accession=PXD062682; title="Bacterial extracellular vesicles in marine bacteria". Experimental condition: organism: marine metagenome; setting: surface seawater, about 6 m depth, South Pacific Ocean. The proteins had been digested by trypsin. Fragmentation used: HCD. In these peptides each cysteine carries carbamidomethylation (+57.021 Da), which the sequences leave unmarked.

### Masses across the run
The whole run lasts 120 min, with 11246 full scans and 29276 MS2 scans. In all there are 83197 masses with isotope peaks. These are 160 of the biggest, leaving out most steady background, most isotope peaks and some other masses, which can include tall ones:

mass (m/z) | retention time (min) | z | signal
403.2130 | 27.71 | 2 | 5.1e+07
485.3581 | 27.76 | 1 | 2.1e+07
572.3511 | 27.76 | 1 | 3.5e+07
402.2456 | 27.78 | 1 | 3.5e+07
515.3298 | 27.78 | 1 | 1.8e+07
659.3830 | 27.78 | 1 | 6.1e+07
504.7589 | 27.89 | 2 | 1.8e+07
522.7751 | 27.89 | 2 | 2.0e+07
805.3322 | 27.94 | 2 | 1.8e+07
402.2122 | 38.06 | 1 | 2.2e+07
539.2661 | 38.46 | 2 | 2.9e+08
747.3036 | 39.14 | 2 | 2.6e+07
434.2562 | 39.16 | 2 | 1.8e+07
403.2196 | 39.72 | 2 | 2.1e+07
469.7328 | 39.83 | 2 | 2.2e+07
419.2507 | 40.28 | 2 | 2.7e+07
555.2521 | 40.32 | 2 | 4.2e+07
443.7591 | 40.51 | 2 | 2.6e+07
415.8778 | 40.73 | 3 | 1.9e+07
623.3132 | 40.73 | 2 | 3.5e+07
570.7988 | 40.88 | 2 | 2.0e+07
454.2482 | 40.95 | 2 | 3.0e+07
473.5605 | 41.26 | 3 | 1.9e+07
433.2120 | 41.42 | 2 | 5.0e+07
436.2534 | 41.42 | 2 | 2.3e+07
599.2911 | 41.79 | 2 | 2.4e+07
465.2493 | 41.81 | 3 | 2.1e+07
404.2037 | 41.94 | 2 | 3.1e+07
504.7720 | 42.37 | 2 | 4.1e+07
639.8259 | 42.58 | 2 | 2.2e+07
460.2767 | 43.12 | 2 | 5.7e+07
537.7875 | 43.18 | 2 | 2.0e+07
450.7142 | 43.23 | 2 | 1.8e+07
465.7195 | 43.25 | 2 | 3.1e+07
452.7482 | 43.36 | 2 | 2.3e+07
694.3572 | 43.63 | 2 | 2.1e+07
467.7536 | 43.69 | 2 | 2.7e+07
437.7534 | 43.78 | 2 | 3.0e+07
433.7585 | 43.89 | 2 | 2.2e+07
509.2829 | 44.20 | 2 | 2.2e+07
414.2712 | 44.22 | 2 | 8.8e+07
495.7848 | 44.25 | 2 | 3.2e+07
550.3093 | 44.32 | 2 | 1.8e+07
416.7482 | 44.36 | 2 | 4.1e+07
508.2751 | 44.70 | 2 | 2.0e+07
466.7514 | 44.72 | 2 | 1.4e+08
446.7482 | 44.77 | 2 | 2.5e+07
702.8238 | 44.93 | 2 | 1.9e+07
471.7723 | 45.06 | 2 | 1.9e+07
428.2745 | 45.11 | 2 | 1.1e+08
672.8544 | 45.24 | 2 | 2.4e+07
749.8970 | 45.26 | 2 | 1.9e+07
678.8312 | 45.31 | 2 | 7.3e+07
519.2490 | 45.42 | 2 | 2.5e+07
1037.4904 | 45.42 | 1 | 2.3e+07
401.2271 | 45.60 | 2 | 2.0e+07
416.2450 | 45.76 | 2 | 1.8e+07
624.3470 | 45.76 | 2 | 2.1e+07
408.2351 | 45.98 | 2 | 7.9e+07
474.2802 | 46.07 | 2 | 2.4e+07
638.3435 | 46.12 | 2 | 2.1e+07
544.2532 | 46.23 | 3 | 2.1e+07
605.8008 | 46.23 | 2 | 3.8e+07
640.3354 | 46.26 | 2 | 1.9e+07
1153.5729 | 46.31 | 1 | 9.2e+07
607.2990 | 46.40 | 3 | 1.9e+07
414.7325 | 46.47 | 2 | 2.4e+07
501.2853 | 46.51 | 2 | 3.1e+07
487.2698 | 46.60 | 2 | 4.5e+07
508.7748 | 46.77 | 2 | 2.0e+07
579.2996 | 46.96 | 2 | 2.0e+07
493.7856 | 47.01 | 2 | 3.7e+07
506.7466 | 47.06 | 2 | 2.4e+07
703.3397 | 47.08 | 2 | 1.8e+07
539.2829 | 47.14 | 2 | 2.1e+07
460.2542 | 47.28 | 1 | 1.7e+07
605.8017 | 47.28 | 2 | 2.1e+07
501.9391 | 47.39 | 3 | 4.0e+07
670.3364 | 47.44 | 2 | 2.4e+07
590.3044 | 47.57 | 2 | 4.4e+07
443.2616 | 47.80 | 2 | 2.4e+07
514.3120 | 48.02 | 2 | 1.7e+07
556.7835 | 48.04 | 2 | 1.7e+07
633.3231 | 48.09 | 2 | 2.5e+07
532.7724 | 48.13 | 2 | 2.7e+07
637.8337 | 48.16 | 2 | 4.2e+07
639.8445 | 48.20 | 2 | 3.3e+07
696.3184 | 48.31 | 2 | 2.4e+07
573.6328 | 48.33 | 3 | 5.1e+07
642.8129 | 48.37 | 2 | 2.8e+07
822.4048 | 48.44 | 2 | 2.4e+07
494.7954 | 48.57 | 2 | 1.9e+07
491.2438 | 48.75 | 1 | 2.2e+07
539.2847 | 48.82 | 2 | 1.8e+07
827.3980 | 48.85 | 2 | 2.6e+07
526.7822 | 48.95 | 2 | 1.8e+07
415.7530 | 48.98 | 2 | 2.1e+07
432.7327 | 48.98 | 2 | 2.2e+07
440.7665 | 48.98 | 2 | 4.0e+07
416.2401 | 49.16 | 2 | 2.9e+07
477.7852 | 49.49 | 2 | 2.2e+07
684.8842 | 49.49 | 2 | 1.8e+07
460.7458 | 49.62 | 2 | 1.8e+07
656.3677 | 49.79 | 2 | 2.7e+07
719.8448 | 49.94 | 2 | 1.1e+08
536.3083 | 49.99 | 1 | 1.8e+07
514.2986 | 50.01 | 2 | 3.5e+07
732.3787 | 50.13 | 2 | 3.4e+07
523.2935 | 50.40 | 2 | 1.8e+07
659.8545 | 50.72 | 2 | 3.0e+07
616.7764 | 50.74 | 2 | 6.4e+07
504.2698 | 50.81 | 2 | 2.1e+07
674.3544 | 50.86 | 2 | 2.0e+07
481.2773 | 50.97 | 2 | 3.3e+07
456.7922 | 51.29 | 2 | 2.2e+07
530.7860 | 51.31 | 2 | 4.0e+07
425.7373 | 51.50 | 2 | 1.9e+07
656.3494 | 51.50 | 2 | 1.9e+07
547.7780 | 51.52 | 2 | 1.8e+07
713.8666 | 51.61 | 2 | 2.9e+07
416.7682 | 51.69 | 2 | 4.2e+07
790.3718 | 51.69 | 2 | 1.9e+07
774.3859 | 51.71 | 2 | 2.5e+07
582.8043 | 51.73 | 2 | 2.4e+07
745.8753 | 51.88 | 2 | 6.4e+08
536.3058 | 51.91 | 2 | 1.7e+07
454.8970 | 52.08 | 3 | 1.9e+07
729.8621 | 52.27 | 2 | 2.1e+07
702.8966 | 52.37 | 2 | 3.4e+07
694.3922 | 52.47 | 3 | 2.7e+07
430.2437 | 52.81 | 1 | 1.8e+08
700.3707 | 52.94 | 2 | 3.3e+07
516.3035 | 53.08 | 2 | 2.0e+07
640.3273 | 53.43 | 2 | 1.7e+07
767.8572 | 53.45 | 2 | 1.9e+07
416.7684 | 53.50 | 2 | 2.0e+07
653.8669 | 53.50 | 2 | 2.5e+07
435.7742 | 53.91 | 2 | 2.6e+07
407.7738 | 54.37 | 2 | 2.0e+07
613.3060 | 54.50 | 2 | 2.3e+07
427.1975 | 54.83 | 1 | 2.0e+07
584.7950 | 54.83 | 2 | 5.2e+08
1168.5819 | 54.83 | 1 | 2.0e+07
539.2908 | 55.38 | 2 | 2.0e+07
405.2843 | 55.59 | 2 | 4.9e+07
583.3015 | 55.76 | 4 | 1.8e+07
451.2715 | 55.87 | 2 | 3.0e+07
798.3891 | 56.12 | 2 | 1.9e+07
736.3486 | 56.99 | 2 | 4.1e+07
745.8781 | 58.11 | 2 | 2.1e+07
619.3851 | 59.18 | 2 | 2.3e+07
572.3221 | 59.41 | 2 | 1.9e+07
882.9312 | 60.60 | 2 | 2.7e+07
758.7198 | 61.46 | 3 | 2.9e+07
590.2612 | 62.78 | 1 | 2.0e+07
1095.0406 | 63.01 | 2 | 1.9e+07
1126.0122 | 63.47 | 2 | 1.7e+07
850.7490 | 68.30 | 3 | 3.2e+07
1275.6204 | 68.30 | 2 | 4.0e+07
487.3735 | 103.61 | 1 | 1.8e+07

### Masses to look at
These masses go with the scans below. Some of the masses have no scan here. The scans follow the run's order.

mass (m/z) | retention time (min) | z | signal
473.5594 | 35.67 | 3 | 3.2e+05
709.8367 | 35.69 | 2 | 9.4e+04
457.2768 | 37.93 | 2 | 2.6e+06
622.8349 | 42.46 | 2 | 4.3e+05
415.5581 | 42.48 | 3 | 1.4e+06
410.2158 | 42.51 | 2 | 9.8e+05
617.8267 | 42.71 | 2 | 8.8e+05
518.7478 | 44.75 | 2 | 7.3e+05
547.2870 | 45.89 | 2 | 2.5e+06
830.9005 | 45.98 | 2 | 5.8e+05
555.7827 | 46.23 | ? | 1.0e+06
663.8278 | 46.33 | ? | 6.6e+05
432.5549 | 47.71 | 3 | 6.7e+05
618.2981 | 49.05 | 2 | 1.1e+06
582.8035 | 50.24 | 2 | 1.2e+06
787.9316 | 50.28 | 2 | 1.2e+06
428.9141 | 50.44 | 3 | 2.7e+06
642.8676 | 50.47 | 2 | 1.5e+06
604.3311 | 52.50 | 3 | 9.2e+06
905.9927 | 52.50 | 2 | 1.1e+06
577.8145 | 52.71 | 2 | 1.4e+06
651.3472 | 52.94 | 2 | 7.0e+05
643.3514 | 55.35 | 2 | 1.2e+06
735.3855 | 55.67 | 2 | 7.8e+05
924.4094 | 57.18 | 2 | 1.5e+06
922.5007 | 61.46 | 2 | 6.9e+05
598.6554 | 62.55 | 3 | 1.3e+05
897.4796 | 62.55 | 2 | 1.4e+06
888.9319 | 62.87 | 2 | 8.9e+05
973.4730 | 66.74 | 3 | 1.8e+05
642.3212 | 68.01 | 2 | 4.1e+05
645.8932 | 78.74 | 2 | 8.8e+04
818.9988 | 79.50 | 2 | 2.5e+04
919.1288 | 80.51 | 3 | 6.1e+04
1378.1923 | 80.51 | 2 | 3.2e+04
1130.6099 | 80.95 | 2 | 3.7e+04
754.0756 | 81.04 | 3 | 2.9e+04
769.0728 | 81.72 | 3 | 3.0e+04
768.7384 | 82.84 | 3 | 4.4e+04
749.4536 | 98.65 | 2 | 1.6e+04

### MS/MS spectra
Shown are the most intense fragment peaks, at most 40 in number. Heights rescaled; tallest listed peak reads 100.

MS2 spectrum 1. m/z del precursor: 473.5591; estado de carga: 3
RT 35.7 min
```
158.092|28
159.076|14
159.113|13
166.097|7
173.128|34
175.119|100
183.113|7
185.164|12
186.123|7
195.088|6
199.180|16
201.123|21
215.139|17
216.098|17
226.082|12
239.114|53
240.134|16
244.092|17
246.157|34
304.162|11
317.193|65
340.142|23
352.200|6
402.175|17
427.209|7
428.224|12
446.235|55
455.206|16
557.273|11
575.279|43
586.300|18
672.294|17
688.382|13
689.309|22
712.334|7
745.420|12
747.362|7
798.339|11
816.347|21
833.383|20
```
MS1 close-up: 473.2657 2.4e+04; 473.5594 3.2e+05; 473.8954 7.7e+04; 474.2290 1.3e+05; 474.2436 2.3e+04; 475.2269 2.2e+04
Putative peptide: HTYAIGSNEEAAR
ID confidence: confident
Peak annotations: 158.092 = y1-NH3, 175.119 = y1, 216.098 = NE-CO internal, 226.082 = NE-H2O internal, 239.114 = b2, 244.092 = NE internal, 246.157 = y2, 317.193 = y3, 402.175 = b3, 428.224 = y4-H2O, 446.235 = y4, 455.206 = b4-H2O, 557.273 = y5-H2O, 575.279 = y5, 586.300 = b5, 672.294 = y6-NH3, 689.309 = y6, 712.334 = b7-H2O, 816.347 = y8-NH3, 833.383 = y8

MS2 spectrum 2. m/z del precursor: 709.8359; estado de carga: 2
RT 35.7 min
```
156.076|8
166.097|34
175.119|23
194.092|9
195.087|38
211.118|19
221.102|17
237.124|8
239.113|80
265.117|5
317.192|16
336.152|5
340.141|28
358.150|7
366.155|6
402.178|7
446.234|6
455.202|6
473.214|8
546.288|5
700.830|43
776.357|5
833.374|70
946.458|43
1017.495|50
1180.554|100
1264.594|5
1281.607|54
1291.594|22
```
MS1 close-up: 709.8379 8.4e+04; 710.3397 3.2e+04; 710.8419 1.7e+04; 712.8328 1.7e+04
Same neutral mass as scan 1, at another charge and at about the same time. Shared peaks include scan 1's b2, b3, y1, y3, y4 and y8.
Putative peptide: HTYAIGSNEEAAR
ID confidence: confident
Peak annotations: 175.119 = y1, 211.118 = a2, 221.102 = b2-H2O, 237.124 = TY-CO internal, 239.113 = b2, 265.117 = TY internal, 317.192 = y3, 402.178 = b3, 446.234 = y4, 455.202 = b4-H2O, 473.214 = b4, 700.830 = parent-H2O++, 776.357 = y7, 833.374 = y8, 946.458 = y9, 1017.495 = y10, 1180.554 = y11, 1264.594 = y12-NH3, 1281.607 = y12

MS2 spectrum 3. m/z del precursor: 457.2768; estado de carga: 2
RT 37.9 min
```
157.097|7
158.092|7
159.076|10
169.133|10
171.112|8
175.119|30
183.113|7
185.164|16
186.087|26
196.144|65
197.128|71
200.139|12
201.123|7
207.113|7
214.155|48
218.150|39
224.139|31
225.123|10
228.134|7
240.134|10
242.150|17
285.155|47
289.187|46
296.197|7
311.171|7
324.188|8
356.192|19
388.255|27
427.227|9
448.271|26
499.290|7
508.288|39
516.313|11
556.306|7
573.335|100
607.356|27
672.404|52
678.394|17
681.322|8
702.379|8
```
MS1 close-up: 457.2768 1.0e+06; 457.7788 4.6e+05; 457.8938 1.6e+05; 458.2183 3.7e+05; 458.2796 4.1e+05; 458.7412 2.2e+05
Putative peptide: QLVGQVAAK
ID confidence: confident
Peak annotations: 157.097 = VG internal, 158.092 = GQ-CO internal, 171.112 = VA internal, 186.087 = GQ internal, 200.139 = y2-H2O, 201.123 = y2-NH3, 214.155 = a2, 218.150 = y2, 224.139 = b2-H2O, 225.123 = b2-NH3, 228.134 = QV internal, 242.150 = b2, 285.155 = VGQ internal, 289.187 = y3, 324.188 = b3-NH3, 356.192 = GQVA internal, 388.255 = y4, 448.271 = parent-H2O++, 499.290 = y5-NH3, 508.288 = b5-H2O, 516.313 = y5, 556.306 = y6-NH3, 573.335 = y6, 607.356 = b6-H2O, 672.404 = y7, 678.394 = b7-H2O

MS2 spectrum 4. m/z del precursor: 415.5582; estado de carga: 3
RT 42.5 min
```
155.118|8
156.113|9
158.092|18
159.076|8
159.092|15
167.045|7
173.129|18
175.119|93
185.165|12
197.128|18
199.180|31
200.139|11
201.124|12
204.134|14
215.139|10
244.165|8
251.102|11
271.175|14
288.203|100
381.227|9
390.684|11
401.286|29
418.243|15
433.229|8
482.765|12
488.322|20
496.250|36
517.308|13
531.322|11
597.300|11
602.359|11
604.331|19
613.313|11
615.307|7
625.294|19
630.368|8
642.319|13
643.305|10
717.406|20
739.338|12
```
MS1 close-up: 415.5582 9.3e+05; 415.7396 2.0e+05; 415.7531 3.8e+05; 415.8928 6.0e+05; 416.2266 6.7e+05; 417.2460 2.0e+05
Putative peptide: Q(deam)LRDENSLLR
ID confidence: probable
Peak annotations: 158.092 = y1-NH3, 173.129 = SL-CO internal, 175.119 = y1, 201.124 = SL internal, 215.139 = a2, 271.175 = y2-NH3, 288.203 = y2, 381.227 = b3-H2O, 401.286 = y3, 488.322 = y4, 496.250 = b4-H2O, 602.359 = y5, 615.307 = a5, 625.294 = b5-H2O, 643.305 = b5, 739.338 = b6-H2O

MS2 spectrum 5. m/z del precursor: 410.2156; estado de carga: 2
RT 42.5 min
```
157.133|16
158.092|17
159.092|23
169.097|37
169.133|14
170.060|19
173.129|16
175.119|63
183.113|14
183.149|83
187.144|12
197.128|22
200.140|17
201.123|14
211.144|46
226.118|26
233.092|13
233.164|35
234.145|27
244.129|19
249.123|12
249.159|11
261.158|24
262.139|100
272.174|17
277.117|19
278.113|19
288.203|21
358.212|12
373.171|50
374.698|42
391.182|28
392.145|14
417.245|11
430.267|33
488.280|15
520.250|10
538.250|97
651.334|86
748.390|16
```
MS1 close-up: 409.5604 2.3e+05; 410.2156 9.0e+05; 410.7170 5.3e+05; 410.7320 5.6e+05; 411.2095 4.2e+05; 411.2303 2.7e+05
Putative peptide: APLFEDK
ID confidence: confident
Peak annotations: 169.097 = b2, 183.149 = PL-CO internal, 211.144 = PL internal, 233.164 = LF-CO internal, 244.129 = y2-H2O, 249.123 = FE-CO internal, 261.158 = LF internal, 262.139 = y2, 277.117 = FE internal, 358.212 = PLF internal, 373.171 = y3-H2O, 374.698 = y6++, 391.182 = y3, 392.145 = FED internal, 538.250 = y4, 651.334 = y5, 748.390 = y6

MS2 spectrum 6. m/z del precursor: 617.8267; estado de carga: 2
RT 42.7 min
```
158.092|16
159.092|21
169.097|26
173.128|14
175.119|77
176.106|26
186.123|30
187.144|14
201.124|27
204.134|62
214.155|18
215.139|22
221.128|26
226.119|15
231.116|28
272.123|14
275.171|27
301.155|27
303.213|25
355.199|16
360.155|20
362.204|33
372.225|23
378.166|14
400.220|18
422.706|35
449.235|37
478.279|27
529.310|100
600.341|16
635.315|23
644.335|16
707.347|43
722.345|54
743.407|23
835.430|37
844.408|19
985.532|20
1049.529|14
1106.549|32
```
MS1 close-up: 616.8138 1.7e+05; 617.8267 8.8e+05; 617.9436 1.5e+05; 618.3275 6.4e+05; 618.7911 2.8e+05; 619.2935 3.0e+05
Putative peptide: KGEVVSWSSAGK
ID confidence: confident
Peak annotations: 159.092 = Imm-W, 169.097 = b2-NH3, 186.123 = b2, 204.134 = y2, 275.171 = y3, 362.204 = y4, 449.235 = y5, 600.341 = b6, 635.315 = y6, 722.345 = y7, 1049.529 = y10, 1106.549 = y11

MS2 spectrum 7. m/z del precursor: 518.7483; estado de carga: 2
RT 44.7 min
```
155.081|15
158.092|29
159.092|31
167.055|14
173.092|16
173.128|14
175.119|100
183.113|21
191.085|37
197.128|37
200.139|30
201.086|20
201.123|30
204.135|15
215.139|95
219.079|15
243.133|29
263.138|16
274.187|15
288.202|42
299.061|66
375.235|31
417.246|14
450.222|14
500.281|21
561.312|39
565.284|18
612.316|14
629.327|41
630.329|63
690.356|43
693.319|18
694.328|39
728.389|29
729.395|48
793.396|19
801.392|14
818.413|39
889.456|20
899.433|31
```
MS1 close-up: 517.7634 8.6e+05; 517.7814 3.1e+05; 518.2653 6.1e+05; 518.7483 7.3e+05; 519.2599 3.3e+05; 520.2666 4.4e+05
Putative peptide: M(ox)AQEWSLR
ID confidence: confident
Peak annotations: 155.081 = b2-CH4SO, 158.092 = y1-NH3, 159.092 = Imm-W, 175.119 = y1, 191.085 = a2, 219.079 = b2, 288.202 = y2, 375.235 = y3, 561.312 = y4, 690.356 = y5, 801.392 = y6-NH3, 818.413 = y6, 889.456 = y7

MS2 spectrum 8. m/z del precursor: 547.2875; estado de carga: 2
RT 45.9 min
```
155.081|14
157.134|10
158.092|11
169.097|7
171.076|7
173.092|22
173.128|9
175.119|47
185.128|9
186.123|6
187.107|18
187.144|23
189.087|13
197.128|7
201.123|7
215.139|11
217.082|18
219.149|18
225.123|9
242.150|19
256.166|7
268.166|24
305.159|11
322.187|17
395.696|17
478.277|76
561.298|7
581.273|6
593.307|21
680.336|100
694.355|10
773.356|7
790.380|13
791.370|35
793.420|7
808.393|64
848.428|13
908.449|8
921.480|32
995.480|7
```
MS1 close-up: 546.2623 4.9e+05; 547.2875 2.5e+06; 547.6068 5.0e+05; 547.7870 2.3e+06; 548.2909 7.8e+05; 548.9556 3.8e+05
Putative peptide: ATLQSDGVFR
ID confidence: confident
Peak annotations: 155.081 = b2-H2O, 158.092 = y1-NH3, 173.092 = b2, 175.119 = y1, 187.144 = TL-CO internal, 197.128 = TL-H2O internal, 215.139 = TL internal, 242.150 = LQ internal, 268.166 = b3-H2O, 305.159 = y2-NH3, 322.187 = y2, 395.696 = y7-H2O++, 478.277 = y4, 593.307 = y5, 680.336 = y6, 790.380 = y7-H2O, 791.370 = y7-NH3, 808.393 = y7, 921.480 = y8

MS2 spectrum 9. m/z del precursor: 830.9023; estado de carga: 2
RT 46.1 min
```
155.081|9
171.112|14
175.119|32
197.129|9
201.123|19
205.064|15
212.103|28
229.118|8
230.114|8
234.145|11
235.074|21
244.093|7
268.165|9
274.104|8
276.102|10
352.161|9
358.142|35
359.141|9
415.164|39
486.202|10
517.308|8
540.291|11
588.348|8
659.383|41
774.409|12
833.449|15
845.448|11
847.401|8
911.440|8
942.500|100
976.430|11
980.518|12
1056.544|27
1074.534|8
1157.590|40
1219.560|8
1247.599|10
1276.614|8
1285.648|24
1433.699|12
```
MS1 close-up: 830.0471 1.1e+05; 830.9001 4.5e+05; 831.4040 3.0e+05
Putative peptide: EVM(ox)GATNPADAAAGTIR
ID confidence: confident
Peak annotations: 175.119 = y1, 201.123 = a2, 205.064 = M(ox)G internal, 212.103 = NP internal, 229.118 = b2, 230.114 = GAT internal, 276.102 = M(ox)GA internal, 358.142 = b3-H2O, 415.164 = b4-H2O, 486.202 = b5-H2O, 517.308 = y5, 588.348 = y6, 659.383 = y7, 774.409 = y8, 845.448 = y9, 942.500 = y10, 1056.544 = y11, 1157.590 = y12, 1285.648 = y14

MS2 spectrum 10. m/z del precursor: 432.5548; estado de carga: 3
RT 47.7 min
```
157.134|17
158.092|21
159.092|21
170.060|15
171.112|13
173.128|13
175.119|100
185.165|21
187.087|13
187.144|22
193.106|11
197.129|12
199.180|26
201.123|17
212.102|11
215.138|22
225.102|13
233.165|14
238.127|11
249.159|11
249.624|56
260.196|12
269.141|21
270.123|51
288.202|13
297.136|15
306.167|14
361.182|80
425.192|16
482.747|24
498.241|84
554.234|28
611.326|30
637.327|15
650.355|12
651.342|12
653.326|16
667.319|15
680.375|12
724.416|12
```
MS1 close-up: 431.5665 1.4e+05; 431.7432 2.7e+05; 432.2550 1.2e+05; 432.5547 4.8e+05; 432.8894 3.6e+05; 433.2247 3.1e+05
Putative peptide: QWQELLHGER
ID confidence: confident
Peak annotations: 158.092 = y1-NH3, 159.092 = Imm-W, 175.119 = y1, 249.624 = y4++, 297.136 = b2-H2O, 306.167 = y5++, 361.182 = y3, 425.192 = b3-H2O, 482.747 = y8-NH3++, 498.241 = y4, 554.234 = b4-H2O, 611.326 = y5, 667.319 = b5-H2O, 724.416 = y6

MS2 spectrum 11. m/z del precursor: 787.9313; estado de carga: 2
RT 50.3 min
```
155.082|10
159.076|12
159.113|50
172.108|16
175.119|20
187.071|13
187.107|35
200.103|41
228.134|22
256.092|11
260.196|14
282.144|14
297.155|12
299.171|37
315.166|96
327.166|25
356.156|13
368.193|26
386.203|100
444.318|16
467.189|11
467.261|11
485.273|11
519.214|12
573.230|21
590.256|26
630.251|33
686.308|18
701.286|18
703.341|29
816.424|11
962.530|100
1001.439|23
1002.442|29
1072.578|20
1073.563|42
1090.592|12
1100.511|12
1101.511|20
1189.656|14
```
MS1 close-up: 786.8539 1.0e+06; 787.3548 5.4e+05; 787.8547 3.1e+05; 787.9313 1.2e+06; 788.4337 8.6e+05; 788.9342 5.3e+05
Putative peptide: SVQAVQPSGNYAIIK
ID confidence: confident
Peak annotations: 159.113 = a2, 172.108 = QA-CO internal, 187.107 = b2, 200.103 = QA internal, 228.134 = VQ internal, 260.196 = y2, 297.155 = b3-H2O, 299.171 = VQA internal, 315.166 = b3, 356.156 = PSGN internal, 368.193 = b4-H2O, 386.203 = b4, 444.318 = y4, 467.261 = b5-H2O, 485.273 = b5, 590.256 = PSGNYA internal, 962.530 = y9, 1072.578 = y10-H2O, 1073.563 = y10-NH3, 1090.592 = y10, 1189.656 = y11

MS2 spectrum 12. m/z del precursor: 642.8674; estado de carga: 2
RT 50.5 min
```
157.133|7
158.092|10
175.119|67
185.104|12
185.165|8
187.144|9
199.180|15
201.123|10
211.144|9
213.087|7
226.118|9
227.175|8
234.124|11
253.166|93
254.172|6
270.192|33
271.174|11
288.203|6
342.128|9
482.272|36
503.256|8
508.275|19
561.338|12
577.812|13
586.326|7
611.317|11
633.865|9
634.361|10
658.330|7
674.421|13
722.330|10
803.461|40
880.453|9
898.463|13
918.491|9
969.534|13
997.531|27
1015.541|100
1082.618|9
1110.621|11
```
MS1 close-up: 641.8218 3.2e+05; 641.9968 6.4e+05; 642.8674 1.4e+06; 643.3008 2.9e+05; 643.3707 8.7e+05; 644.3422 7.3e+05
Putative peptide: IRPDEISSVIR
ID confidence: confident
Peak annotations: 158.092 = y1-NH3, 175.119 = y1, 201.123 = IS internal, 213.087 = PD internal, 253.166 = b2-NH3, 270.192 = b2, 271.174 = y2-NH3, 288.203 = y2, 342.128 = PDE internal, 482.272 = b4, 508.275 = y9++, 561.338 = y5, 577.812 = y10-NH3++, 586.326 = y10++, 611.317 = b5, 633.865 = parent-H2O++, 634.361 = parent-H2O++ iso1, 674.421 = y6, 803.461 = y7, 880.453 = b8-H2O, 898.463 = b8, 918.491 = y8, 969.534 = a9, 997.531 = b9, 1015.541 = y9, 1082.618 = a10, 1110.621 = b10

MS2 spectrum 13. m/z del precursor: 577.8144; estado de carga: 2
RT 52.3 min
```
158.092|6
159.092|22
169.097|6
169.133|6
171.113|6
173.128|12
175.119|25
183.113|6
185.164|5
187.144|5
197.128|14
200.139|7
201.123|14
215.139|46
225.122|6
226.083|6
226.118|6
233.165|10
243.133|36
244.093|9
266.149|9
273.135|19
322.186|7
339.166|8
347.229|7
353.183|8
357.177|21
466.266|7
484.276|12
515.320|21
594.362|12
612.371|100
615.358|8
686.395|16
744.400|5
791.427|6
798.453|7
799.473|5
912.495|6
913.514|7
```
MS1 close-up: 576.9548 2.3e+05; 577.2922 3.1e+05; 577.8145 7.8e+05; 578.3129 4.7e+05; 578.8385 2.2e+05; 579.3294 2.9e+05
Putative peptide: LENWPPASLK
ID confidence: confident
Peak annotations: 159.092 = Imm-W, 169.097 = PA internal, 173.128 = SL-CO internal, 183.113 = SL-H2O internal, 201.123 = SL internal, 215.139 = a2, 225.122 = b2-H2O, 226.083 = EN-H2O internal, 243.133 = b2, 244.093 = EN internal, 266.149 = PPA internal, 339.166 = b3-H2O, 347.229 = y3, 353.183 = PPAS internal, 357.177 = b3, 466.266 = PPASL internal, 515.320 = y5, 594.362 = y6-H2O, 612.371 = y6, 798.453 = y7, 912.495 = y8

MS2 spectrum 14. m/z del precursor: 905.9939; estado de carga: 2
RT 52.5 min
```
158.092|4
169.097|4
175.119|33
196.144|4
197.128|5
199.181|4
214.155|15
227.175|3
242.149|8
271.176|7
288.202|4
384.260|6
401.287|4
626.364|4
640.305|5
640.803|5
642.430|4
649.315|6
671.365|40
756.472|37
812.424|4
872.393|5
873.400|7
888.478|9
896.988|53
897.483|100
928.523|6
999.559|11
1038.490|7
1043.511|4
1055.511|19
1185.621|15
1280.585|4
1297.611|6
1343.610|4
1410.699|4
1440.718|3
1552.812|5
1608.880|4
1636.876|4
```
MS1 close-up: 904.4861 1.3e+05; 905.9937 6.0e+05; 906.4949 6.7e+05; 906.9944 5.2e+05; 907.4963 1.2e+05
Putative peptide: QILDRGEAGDNAGILLR
ID confidence: confident
Peak annotations: 158.092 = y1-NH3, 175.119 = y1, 199.181 = IL-CO internal, 214.155 = a2, 227.175 = IL internal, 242.149 = b2, 271.176 = y2-NH3, 288.202 = y2, 384.260 = y3-NH3, 401.287 = y3, 626.364 = b5, 640.305 = b13-H2O++, 640.803 = b13-H2O++ iso1, 642.430 = y6, 649.315 = b13++, 671.365 = y13++, 756.472 = y7, 812.424 = b7, 896.988 = parent-H2O++, 897.483 = parent-NH3++, 928.523 = y9, 999.559 = y10, 1038.490 = b10-NH3, 1055.511 = b10, 1185.621 = y12, 1280.585 = b13-NH3, 1297.611 = b13, 1410.699 = b14, 1552.812 = y15-NH3, 1608.880 = a16, 1636.876 = b16

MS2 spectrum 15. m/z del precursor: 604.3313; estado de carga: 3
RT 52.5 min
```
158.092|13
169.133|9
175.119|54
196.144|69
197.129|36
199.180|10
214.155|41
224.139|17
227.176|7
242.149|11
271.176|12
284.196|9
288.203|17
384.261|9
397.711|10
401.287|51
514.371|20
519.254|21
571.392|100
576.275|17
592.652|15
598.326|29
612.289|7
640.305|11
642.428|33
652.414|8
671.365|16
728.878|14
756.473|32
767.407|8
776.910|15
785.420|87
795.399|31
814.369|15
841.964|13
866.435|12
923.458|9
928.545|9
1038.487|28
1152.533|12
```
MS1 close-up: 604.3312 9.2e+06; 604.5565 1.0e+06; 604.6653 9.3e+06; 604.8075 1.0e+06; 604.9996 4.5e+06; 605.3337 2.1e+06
Same neutral mass as scan 14, in a different charge state and at about the same time. The peaks in common include scan 14's b2, y1, y2, y3, y6, y7 and y13++.
Putative peptide: QILDRGEAGDNAGILLR
ID confidence: confident
Peak annotations: 158.092 = y1-NH3, 175.119 = y1, 199.180 = IL-CO internal, 214.155 = a2, 224.139 = b2-H2O, 227.176 = IL internal, 242.149 = b2, 271.176 = y2-NH3, 284.196 = GIL internal, 288.203 = y2, 384.261 = y3-NH3, 397.711 = b7-H2O++, 401.287 = y3, 514.371 = y4, 519.254 = b10-H2O++, 571.392 = y5, 576.275 = b11-H2O++, 598.326 = parent-H2O+++, 612.289 = b12-NH3++, 640.305 = b13-H2O++, 642.428 = y6, 671.365 = y13++, 728.878 = y14++, 756.473 = y7, 776.910 = y15-NH3++, 785.420 = y15++, 795.399 = b7-NH3, 841.964 = y16++, 866.435 = b8-NH3, 923.458 = b9-NH3, 1038.487 = b10-NH3, 1152.533 = b11-NH3

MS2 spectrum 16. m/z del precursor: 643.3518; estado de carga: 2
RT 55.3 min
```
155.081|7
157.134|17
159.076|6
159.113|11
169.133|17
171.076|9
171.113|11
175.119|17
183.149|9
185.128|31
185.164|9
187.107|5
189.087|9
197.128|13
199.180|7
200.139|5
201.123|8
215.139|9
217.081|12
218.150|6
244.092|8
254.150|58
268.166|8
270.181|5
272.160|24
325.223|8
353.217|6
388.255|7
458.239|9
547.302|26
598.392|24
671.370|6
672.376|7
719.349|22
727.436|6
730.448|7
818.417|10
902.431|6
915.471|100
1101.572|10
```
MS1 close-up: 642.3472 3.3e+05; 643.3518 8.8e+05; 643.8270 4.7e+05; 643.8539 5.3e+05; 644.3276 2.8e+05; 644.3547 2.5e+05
Putative peptide: IASVPVGDAMLGR
ID confidence: confident
Peak annotations: 157.134 = a2, 159.076 = AS internal, 159.113 = SV-CO internal, 169.133 = VP-CO internal, 171.113 = LG internal, 175.119 = y1, 185.128 = b2, 187.107 = SV internal, 197.128 = VP internal, 244.092 = GDA internal, 254.150 = b3-H2O, 272.160 = b3, 353.217 = b4-H2O, 458.239 = y9++, 547.302 = y5, 719.349 = y7, 818.417 = y8, 915.471 = y9, 1101.572 = y11

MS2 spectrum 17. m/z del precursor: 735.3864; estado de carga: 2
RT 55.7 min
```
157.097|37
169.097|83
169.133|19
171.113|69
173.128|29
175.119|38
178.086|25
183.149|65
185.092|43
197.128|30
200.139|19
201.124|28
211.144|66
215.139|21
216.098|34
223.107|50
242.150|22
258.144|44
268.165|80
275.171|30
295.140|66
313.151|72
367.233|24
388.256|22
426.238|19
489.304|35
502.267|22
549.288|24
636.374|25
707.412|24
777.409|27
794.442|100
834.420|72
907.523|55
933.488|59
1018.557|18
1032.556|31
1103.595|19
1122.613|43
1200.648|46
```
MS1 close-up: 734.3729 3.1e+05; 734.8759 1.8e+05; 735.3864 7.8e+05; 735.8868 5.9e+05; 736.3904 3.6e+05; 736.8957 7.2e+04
Putative peptide: YSPSQISAFTLQK
ID confidence: confident
Peak annotations: 223.107 = a2, 258.144 = y2-NH3, 275.171 = y2, 295.140 = PSQ-H2O internal, 313.151 = PSQ internal, 388.256 = y3, 426.238 = PSQI internal, 489.304 = y4, 636.374 = y5, 707.412 = y6, 777.409 = y7-NH3, 794.442 = y7, 907.523 = y8, 1018.557 = y9-NH3, 1122.613 = y10

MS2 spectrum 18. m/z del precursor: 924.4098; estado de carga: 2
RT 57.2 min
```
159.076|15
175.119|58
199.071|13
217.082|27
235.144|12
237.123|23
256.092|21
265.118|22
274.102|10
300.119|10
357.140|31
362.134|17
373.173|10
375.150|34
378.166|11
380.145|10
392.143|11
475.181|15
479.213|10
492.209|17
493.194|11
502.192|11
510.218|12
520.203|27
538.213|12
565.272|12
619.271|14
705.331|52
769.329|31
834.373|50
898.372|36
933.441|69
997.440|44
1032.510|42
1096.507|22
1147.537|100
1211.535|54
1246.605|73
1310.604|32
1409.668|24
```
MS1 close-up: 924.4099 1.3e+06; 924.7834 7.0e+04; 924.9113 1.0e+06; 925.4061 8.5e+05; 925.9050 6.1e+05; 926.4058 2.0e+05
Putative peptide: GTDTYVDVVEGM(ox)QFDR
ID confidence: confident
Peak annotations: 159.076 = b2, 175.119 = y1, 199.071 = TD-H2O internal, 217.082 = TD internal, 237.123 = TY-CO internal, 256.092 = b3-H2O, 265.118 = TY internal, 274.102 = b3, 357.140 = b4-H2O, 362.134 = DTY-H2O internal, 375.150 = b4, 378.166 = YVD internal, 380.145 = DTY internal, 479.213 = DTYV internal, 510.218 = a5, 520.203 = b5-H2O, 538.213 = b5, 565.272 = y4, 619.271 = b6-H2O, 705.331 = y6-CH4SO, 769.329 = y6, 834.373 = y7-CH4SO, 898.372 = y7, 933.441 = y8-CH4SO, 997.440 = y8, 1032.510 = y9-CH4SO, 1096.507 = y9, 1147.537 = y10-CH4SO, 1211.535 = y10, 1246.605 = y11-CH4SO, 1310.604 = y11, 1409.668 = y12-CH4SO

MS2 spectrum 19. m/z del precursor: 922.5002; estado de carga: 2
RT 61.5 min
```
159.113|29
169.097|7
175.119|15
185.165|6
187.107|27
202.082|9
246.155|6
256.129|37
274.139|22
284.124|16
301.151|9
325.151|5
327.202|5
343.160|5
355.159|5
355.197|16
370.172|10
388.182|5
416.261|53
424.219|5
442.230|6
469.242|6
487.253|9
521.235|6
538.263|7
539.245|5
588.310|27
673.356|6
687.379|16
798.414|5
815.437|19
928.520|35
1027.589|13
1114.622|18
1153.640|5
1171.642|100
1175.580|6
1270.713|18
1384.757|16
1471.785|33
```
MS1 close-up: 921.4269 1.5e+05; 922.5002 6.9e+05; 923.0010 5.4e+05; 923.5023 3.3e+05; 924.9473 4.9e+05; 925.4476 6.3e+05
Putative peptide: SVSVSNVGSVLQVGDGIAR
ID confidence: confident
Peak annotations: 159.113 = a2, 169.097 = b2-H2O, 175.119 = y1, 187.107 = b2, 202.082 = SN internal, 246.155 = y2, 256.129 = b3-H2O, 274.139 = b3, 301.151 = VSN internal, 343.160 = GDGI internal, 355.197 = b4-H2O, 388.182 = SVSN internal, 416.261 = y4, 442.230 = b5-H2O, 588.310 = y6, 673.356 = b7, 687.379 = y7, 798.414 = y8-NH3, 815.437 = y8, 928.520 = y9, 1027.589 = y10, 1114.622 = y11, 1153.640 = y12-H2O, 1171.642 = y12, 1270.713 = y13, 1384.757 = y14, 1471.785 = y15

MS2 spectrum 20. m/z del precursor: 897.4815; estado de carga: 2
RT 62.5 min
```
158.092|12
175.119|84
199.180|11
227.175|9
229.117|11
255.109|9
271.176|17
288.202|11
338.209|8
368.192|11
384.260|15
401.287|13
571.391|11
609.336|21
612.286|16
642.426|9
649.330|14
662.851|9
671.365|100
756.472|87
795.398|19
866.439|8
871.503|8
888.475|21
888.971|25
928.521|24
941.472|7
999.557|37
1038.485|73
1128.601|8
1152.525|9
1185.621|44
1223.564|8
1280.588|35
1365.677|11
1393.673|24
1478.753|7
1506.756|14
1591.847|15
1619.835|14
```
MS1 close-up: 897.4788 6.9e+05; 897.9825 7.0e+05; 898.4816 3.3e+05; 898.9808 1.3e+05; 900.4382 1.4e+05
Compared with scan 15, the neutral mass is about 17.02 Da lighter. The peaks in common include scan 15's y1, y2, y3, y5, y6, y7 and y13++.
Putative peptide: (pyro)-QILDRGEAGDNAGILLR
ID confidence: confident
Peak annotations: 158.092 = y1-NH3, 175.119 = y1, 199.180 = IL-CO internal, 227.175 = IL internal, 229.117 = LD internal, 271.176 = y2-NH3, 288.202 = y2, 338.209 = b3, 384.260 = y3-NH3, 401.287 = y3, 571.391 = y5, 609.336 = b5, 612.286 = b12++, 642.426 = y6, 649.330 = b6-NH3, 662.851 = y13-NH3++, 671.365 = y13++, 756.472 = y7, 795.398 = b7, 866.439 = b8, 871.503 = y8, 888.475 = parent-H2O++, 888.971 = parent-NH3++, 928.521 = y9, 999.557 = y10, 1038.485 = b10, 1128.601 = y11, 1152.525 = b11, 1185.621 = y12, 1223.564 = b12, 1280.588 = b13, 1365.677 = a14, 1393.673 = b14, 1478.753 = a15, 1506.756 = b15, 1591.847 = a16, 1619.835 = b16

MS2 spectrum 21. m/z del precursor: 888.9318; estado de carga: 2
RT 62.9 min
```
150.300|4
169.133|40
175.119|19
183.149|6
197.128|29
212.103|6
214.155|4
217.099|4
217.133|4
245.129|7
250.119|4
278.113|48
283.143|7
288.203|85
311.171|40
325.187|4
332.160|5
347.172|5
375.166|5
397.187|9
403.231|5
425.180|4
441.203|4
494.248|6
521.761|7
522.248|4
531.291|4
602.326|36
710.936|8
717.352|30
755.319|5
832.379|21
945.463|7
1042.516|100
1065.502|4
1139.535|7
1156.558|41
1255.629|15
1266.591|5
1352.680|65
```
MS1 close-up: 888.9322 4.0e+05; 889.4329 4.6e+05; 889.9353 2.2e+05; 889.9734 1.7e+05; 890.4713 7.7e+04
Putative peptide: GGYFPVNPIDDAQDIR
ID confidence: confident
Peak annotations: 169.133 = PV-CO internal, 175.119 = y1, 197.128 = PV internal, 212.103 = NP internal, 217.133 = FP-CO internal, 245.129 = FP internal, 250.119 = a3, 278.113 = b3, 288.203 = y2, 311.171 = PVN internal, 325.187 = NPI internal, 397.187 = a4, 403.231 = y3, 425.180 = b4, 521.761 = y9++, 531.291 = y4, 602.326 = y5, 717.352 = y6, 832.379 = y7, 945.463 = y8, 1042.516 = y9, 1139.535 = y10-NH3, 1156.558 = y10, 1255.629 = y11, 1352.680 = y12

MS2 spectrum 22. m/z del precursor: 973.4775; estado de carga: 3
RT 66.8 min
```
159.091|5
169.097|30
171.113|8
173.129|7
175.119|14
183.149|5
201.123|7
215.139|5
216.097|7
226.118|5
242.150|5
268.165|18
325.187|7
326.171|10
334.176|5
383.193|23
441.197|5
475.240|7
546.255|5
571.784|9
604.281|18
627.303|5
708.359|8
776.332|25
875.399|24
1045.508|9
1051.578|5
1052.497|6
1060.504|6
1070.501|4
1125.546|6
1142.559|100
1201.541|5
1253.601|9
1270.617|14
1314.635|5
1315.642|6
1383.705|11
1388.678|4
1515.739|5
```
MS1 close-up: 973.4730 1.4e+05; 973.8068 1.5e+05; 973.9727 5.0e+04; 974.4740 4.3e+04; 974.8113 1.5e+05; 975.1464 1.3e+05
Putative peptide: GIYPAVDPLDSSSTMLQPAVVGDEHYR picked at isotope +1
ID confidence: probable
Peak annotations: 169.097 = PA internal, 171.113 = b2, 175.119 = y1, 226.118 = QP internal, 242.150 = LQ internal, 268.165 = PAV internal, 326.171 = DPL internal, 334.176 = b3, 383.193 = PAVD internal, 441.197 = DPLD internal, 475.240 = y3, 571.784 = y10++, 604.281 = y4, 627.303 = y11-NH3++, 776.332 = y6, 875.399 = y7, 1045.508 = y9, 1142.559 = y10, 1253.601 = y11-NH3, 1270.617 = y11, 1383.705 = y12

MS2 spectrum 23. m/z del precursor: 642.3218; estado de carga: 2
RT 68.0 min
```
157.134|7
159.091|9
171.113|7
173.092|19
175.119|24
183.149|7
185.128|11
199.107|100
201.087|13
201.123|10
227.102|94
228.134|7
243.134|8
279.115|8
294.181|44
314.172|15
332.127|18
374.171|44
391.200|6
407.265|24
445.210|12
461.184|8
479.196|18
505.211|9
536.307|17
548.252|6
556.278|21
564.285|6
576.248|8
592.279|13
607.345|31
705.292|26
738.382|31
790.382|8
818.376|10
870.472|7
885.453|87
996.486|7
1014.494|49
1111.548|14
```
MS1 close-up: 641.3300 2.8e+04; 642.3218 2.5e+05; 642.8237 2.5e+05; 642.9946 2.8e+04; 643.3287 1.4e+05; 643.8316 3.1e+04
Putative peptide: TAPEFMAELFK
ID confidence: confident
Peak annotations: 173.092 = b2, 294.181 = y2, 314.172 = AEL internal, 332.127 = MAE internal, 374.171 = PEF internal, 407.265 = y3, 445.210 = APEF internal, 479.196 = EFMA internal, 505.211 = PEFM internal, 536.307 = y4, 556.278 = y9++, 576.248 = PEFMA internal, 607.345 = y5, 705.292 = PEFMAE internal, 738.382 = y6, 885.453 = y7, 996.486 = y8-H2O, 1014.494 = y8, 1111.548 = y9

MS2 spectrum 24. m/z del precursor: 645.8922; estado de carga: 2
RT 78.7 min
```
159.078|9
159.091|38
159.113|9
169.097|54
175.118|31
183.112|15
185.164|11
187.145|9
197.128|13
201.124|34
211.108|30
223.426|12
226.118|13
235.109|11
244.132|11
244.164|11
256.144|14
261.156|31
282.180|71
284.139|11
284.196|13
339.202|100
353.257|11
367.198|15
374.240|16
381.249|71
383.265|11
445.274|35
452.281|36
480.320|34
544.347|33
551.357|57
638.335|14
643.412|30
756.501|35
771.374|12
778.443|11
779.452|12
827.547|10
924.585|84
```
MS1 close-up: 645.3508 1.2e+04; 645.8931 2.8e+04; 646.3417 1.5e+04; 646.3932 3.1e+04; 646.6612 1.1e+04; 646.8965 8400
Putative peptide: (pyro)-QVGVPALVVALNK
ID confidence: confident
Peak annotations: 183.112 = a2, 211.108 = b2, 244.132 = y2-NH3, 261.156 = y2, 282.180 = PAL internal, 284.196 = ALV internal, 339.202 = a4, 367.198 = b4, 374.240 = y3, 381.249 = VPAL internal, 383.265 = ALVV internal, 445.274 = y4, 480.320 = PALVV internal, 544.347 = y5, 551.357 = PALVVA internal, 643.412 = y6, 756.501 = y7, 827.547 = y8, 924.585 = y9

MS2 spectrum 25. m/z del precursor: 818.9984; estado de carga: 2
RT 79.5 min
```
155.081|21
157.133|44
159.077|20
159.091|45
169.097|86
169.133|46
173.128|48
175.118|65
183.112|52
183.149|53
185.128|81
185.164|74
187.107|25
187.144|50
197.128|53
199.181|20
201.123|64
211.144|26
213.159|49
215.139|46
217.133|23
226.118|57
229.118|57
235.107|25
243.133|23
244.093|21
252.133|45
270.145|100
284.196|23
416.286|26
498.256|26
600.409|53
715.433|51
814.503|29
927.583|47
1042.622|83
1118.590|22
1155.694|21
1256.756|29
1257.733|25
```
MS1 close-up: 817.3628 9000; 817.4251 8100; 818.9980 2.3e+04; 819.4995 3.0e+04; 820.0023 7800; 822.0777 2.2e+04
Putative peptide: VLPATVEIVDIAGLVK
ID confidence: confident
Peak annotations: 185.164 = a2, 213.159 = b2, 252.133 = PAT-H2O internal, 270.145 = PAT internal, 416.286 = y4, 498.256 = PATVE internal, 600.409 = y6, 715.433 = y7, 814.503 = y8, 927.583 = y9, 1155.694 = y11, 1256.756 = y12

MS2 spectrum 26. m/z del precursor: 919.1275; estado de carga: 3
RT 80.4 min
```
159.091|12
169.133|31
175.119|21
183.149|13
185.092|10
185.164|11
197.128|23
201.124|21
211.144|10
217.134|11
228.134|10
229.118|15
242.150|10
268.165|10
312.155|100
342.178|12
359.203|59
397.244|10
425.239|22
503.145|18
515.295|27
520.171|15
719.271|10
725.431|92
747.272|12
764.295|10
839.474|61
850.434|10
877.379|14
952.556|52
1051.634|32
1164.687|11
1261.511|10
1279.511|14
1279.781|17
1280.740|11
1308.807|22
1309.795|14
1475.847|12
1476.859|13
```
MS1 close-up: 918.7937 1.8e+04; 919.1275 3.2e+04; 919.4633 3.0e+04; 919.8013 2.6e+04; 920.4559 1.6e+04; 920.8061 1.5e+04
Putative peptide: QEDM(ox)PFLEDGTPVDIVLNPLGVPSR picked at isotope +1
ID confidence: confident
Peak annotations: 169.133 = PV-CO internal, 175.119 = y1, 183.149 = PL-CO internal, 185.092 = PS internal, 197.128 = PV internal, 201.124 = DI-CO internal, 211.144 = PL internal, 228.134 = LN internal, 229.118 = DI internal, 268.165 = PLG internal, 312.155 = PVD internal, 342.178 = y3-NH3, 359.203 = y3, 425.239 = PVDI internal, 503.145 = b4-NH3, 515.295 = y5, 520.171 = b4, 725.431 = y7, 747.272 = b6-NH3, 764.295 = b6, 839.474 = y8, 877.379 = b7, 952.556 = y9, 1051.634 = y10, 1261.511 = b11-H2O, 1279.511 = b11, 1475.847 = y14, 1476.859 = y14 iso1

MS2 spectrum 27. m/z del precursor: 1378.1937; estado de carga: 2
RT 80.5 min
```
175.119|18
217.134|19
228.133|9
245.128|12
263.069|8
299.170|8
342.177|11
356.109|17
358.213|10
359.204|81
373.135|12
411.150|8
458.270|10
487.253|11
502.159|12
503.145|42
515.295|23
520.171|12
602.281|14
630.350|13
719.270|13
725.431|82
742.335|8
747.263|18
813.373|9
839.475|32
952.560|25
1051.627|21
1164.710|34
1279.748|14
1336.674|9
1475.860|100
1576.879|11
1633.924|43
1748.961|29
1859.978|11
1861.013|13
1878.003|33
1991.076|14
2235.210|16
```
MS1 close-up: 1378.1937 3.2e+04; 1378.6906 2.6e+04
Putative peptide: QEDM(ox)PFLEDGTPVDIVLNPLGVPSR picked at isotope +1
ID confidence: confident
Peak annotations: 175.119 = y1, 228.133 = LN internal, 245.128 = y2-NH3, 263.069 = DM(ox) internal, 342.177 = y3-NH3, 356.109 = b3-NH3, 358.213 = PFL internal, 359.204 = y3, 373.135 = b3, 458.270 = y4, 487.253 = PFLE internal, 502.159 = b4-H2O, 503.145 = b4-NH3, 515.295 = y5, 520.171 = b4, 602.281 = PFLED internal, 725.431 = y7, 747.263 = b6-NH3, 813.373 = b7-CH4SO, 839.475 = y8, 952.560 = y9, 1051.627 = y10, 1164.710 = y11, 1279.748 = y12, 1475.860 = y14, 1633.924 = y16, 1748.961 = y17, 1859.978 = y18-H2O, 1878.003 = y18, 1991.076 = y19, 2235.210 = y21

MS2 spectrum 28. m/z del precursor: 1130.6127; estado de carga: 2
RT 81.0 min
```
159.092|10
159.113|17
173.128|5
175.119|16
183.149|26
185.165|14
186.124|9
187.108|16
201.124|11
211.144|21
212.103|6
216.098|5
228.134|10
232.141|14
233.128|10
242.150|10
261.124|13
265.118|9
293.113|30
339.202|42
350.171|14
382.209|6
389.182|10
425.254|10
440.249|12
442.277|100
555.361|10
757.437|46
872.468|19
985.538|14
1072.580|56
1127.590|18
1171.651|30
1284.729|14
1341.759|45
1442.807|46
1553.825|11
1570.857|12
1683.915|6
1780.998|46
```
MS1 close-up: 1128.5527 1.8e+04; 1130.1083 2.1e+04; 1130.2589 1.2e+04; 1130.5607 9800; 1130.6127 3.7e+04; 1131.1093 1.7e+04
Putative peptide: SVYEPLQTGLVSIDAMIPIGR picked at isotope +1
ID confidence: confident
Peak annotations: 159.113 = a2, 173.128 = SI-CO internal, 175.119 = y1, 183.149 = PL-CO internal, 187.108 = b2, 201.124 = SI internal, 211.144 = PL internal, 232.141 = y2, 242.150 = LQ internal, 265.118 = YE-CO internal, 293.113 = YE internal, 339.202 = PLQ internal, 350.171 = b3, 425.254 = y4-NH3, 440.249 = PLQT internal, 442.277 = y4, 555.361 = y5, 757.437 = y7, 872.468 = y8, 1072.580 = y10, 1171.651 = y11, 1284.729 = y12, 1341.759 = y13, 1442.807 = y14, 1553.825 = y15-NH3, 1570.857 = y15, 1780.998 = y17

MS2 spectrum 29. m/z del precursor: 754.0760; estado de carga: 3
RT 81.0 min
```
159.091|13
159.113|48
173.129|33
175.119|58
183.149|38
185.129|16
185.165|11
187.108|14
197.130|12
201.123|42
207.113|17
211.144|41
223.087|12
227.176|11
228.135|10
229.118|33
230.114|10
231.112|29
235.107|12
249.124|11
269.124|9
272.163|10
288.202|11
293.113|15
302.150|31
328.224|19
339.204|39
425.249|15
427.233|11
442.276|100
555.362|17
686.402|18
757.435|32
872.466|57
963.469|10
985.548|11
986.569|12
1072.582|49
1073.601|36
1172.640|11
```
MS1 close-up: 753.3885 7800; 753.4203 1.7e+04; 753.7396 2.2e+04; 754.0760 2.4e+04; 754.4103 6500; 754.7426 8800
Putative peptide: SVYEPLQTGLVSIDAMIPIGR picked at isotope +1
ID confidence: probable
Peak annotations: 159.113 = a2, 173.129 = SI-CO internal, 175.119 = y1, 183.149 = PL-CO internal, 187.108 = b2, 201.123 = SI internal, 211.144 = PL internal, 229.118 = ID internal, 230.114 = QT internal, 293.113 = YE internal, 339.204 = PLQ internal, 425.249 = y4-NH3, 442.276 = y4, 555.362 = y5, 686.402 = y6, 757.435 = y7, 872.466 = y8, 985.548 = y9, 1072.582 = y10

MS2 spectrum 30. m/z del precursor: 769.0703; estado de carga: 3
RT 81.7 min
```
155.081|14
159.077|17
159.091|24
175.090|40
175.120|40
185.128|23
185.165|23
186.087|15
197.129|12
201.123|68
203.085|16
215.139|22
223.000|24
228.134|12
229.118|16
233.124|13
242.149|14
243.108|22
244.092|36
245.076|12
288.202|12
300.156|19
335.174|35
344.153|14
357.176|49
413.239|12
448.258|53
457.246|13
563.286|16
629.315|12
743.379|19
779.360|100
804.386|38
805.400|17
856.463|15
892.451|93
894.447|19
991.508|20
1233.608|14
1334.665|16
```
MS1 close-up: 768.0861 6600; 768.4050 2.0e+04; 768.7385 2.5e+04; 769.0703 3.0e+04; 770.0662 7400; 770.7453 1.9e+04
Putative peptide: AMLQDLAILTGGQVISEDLGMK picked at isotope +2
ID confidence: confident
Peak annotations: 159.077 = TG internal, 175.090 = a2, 185.128 = LA internal, 186.087 = GQ internal, 197.129 = LT-H2O internal, 201.123 = IS internal, 203.085 = b2, 215.139 = LT internal, 228.134 = QV internal, 229.118 = DL internal, 242.149 = LQ internal, 243.108 = GGQ internal, 244.092 = QD internal, 245.076 = ED internal, 300.156 = DLA internal, 335.174 = y3, 357.176 = LQD internal, 413.239 = DLAI internal, 448.258 = y4, 563.286 = y5, 743.379 = b7, 779.360 = y7, 856.463 = b8, 892.451 = y8, 991.508 = y9, 1233.608 = y12, 1334.665 = y13

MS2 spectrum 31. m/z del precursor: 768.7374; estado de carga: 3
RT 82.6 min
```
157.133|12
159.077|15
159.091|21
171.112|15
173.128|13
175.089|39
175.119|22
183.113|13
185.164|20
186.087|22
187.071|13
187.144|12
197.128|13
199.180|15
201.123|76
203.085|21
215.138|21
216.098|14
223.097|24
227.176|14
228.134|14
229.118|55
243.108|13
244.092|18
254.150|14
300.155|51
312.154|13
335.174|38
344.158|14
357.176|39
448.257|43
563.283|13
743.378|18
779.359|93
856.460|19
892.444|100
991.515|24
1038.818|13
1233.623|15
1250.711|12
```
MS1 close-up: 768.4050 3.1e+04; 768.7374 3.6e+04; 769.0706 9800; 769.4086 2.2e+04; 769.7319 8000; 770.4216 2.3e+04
Putative peptide: AMLQDLAILTGGQVISEDLGMK picked at isotope +1
ID confidence: probable
Peak annotations: 159.077 = TG internal, 171.112 = LG internal, 173.128 = IS-CO internal, 175.089 = a2, 183.113 = IS-H2O internal, 186.087 = GQ internal, 187.144 = LT-CO internal, 197.128 = LT-H2O internal, 199.180 = IL-CO internal, 201.123 = IS internal, 203.085 = b2, 215.138 = LT internal, 216.098 = TGG internal, 227.176 = IL internal, 228.134 = QV internal, 229.118 = DL internal, 243.108 = GGQ internal, 244.092 = QD internal, 300.155 = DLA internal, 335.174 = y3, 344.158 = TGGQ internal, 357.176 = LQD internal, 448.257 = y4, 563.283 = y5, 743.378 = b7, 779.359 = y7, 856.460 = b8, 892.444 = y8, 991.515 = y9, 1233.623 = y12

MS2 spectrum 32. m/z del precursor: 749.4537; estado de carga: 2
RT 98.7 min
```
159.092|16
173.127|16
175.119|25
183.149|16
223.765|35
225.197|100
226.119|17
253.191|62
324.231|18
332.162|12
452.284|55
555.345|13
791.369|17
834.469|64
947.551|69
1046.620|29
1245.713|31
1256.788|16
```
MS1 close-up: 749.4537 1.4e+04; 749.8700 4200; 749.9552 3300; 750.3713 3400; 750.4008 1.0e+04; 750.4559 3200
Putative peptide: (+26)-LIAQVISSLTASLR
ID confidence: unlikely
Competing matches: (+26)-LLAQVISSLTASLR - unlikely
Peak annotations (best match): 175.119 = y1, 225.197 = a2, 253.191 = b2, 324.231 = b3, 452.284 = b4, 834.469 = y8, 947.551 = y9, 1046.620 = y10, 1245.713 = y12

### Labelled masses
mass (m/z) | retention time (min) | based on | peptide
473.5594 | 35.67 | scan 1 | HTYAIGSNEEAAR
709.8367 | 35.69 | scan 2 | HTYAIGSNEEAAR
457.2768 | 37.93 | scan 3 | QLVGQVAAK
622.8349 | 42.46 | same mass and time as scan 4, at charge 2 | Q(deam)LRDENSLLR
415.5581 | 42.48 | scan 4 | Q(deam)LRDENSLLR
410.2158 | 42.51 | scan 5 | APLFEDK
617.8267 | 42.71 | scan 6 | KGEVVSWSSAGK
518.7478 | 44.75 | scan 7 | M(ox)AQEWSLR
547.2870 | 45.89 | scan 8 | ATLQSDGVFR
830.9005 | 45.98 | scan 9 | EVM(ox)GATNPADAAAGTIR
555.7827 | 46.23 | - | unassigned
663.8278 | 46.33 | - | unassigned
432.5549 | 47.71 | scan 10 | QWQELLHGER
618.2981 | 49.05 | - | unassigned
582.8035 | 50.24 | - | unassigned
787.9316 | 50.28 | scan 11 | SVQAVQPSGNYAIIK
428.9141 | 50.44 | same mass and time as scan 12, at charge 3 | IRPDEISSVIR
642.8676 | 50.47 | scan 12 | IRPDEISSVIR
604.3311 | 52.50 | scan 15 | QILDRGEAGDNAGILLR
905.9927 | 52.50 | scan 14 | QILDRGEAGDNAGILLR
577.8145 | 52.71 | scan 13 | LENWPPASLK
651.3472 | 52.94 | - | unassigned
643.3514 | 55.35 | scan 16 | IASVPVGDAMLGR
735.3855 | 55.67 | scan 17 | YSPSQISAFTLQK
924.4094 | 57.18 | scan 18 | GTDTYVDVVEGM(ox)QFDR
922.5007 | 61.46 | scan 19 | SVSVSNVGSVLQVGDGIAR
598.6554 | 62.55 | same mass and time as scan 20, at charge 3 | (pyro)-QILDRGEAGDNAGILLR
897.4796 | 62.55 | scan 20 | (pyro)-QILDRGEAGDNAGILLR
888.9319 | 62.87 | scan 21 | GGYFPVNPIDDAQDIR
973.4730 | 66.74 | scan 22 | GIYPAVDPLDSSSTMLQPAVVGDEHYR picked at isotope +1
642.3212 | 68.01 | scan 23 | TAPEFMAELFK
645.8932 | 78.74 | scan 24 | (pyro)-QVGVPALVVALNK
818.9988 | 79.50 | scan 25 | VLPATVEIVDIAGLVK
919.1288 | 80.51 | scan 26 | QEDM(ox)PFLEDGTPVDIVLNPLGVPSR picked at isotope +1
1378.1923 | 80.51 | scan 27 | QEDM(ox)PFLEDGTPVDIVLNPLGVPSR picked at isotope +1
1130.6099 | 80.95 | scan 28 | SVYEPLQTGLVSIDAMIPIGR picked at isotope +1
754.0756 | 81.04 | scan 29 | SVYEPLQTGLVSIDAMIPIGR picked at isotope +1
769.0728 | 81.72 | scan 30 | AMLQDLAILTGGQVISEDLGMK picked at isotope +2
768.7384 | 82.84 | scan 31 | AMLQDLAILTGGQVISEDLGMK picked at isotope +1
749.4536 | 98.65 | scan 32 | (+26)-LIAQVISSLTASLR (only a guess)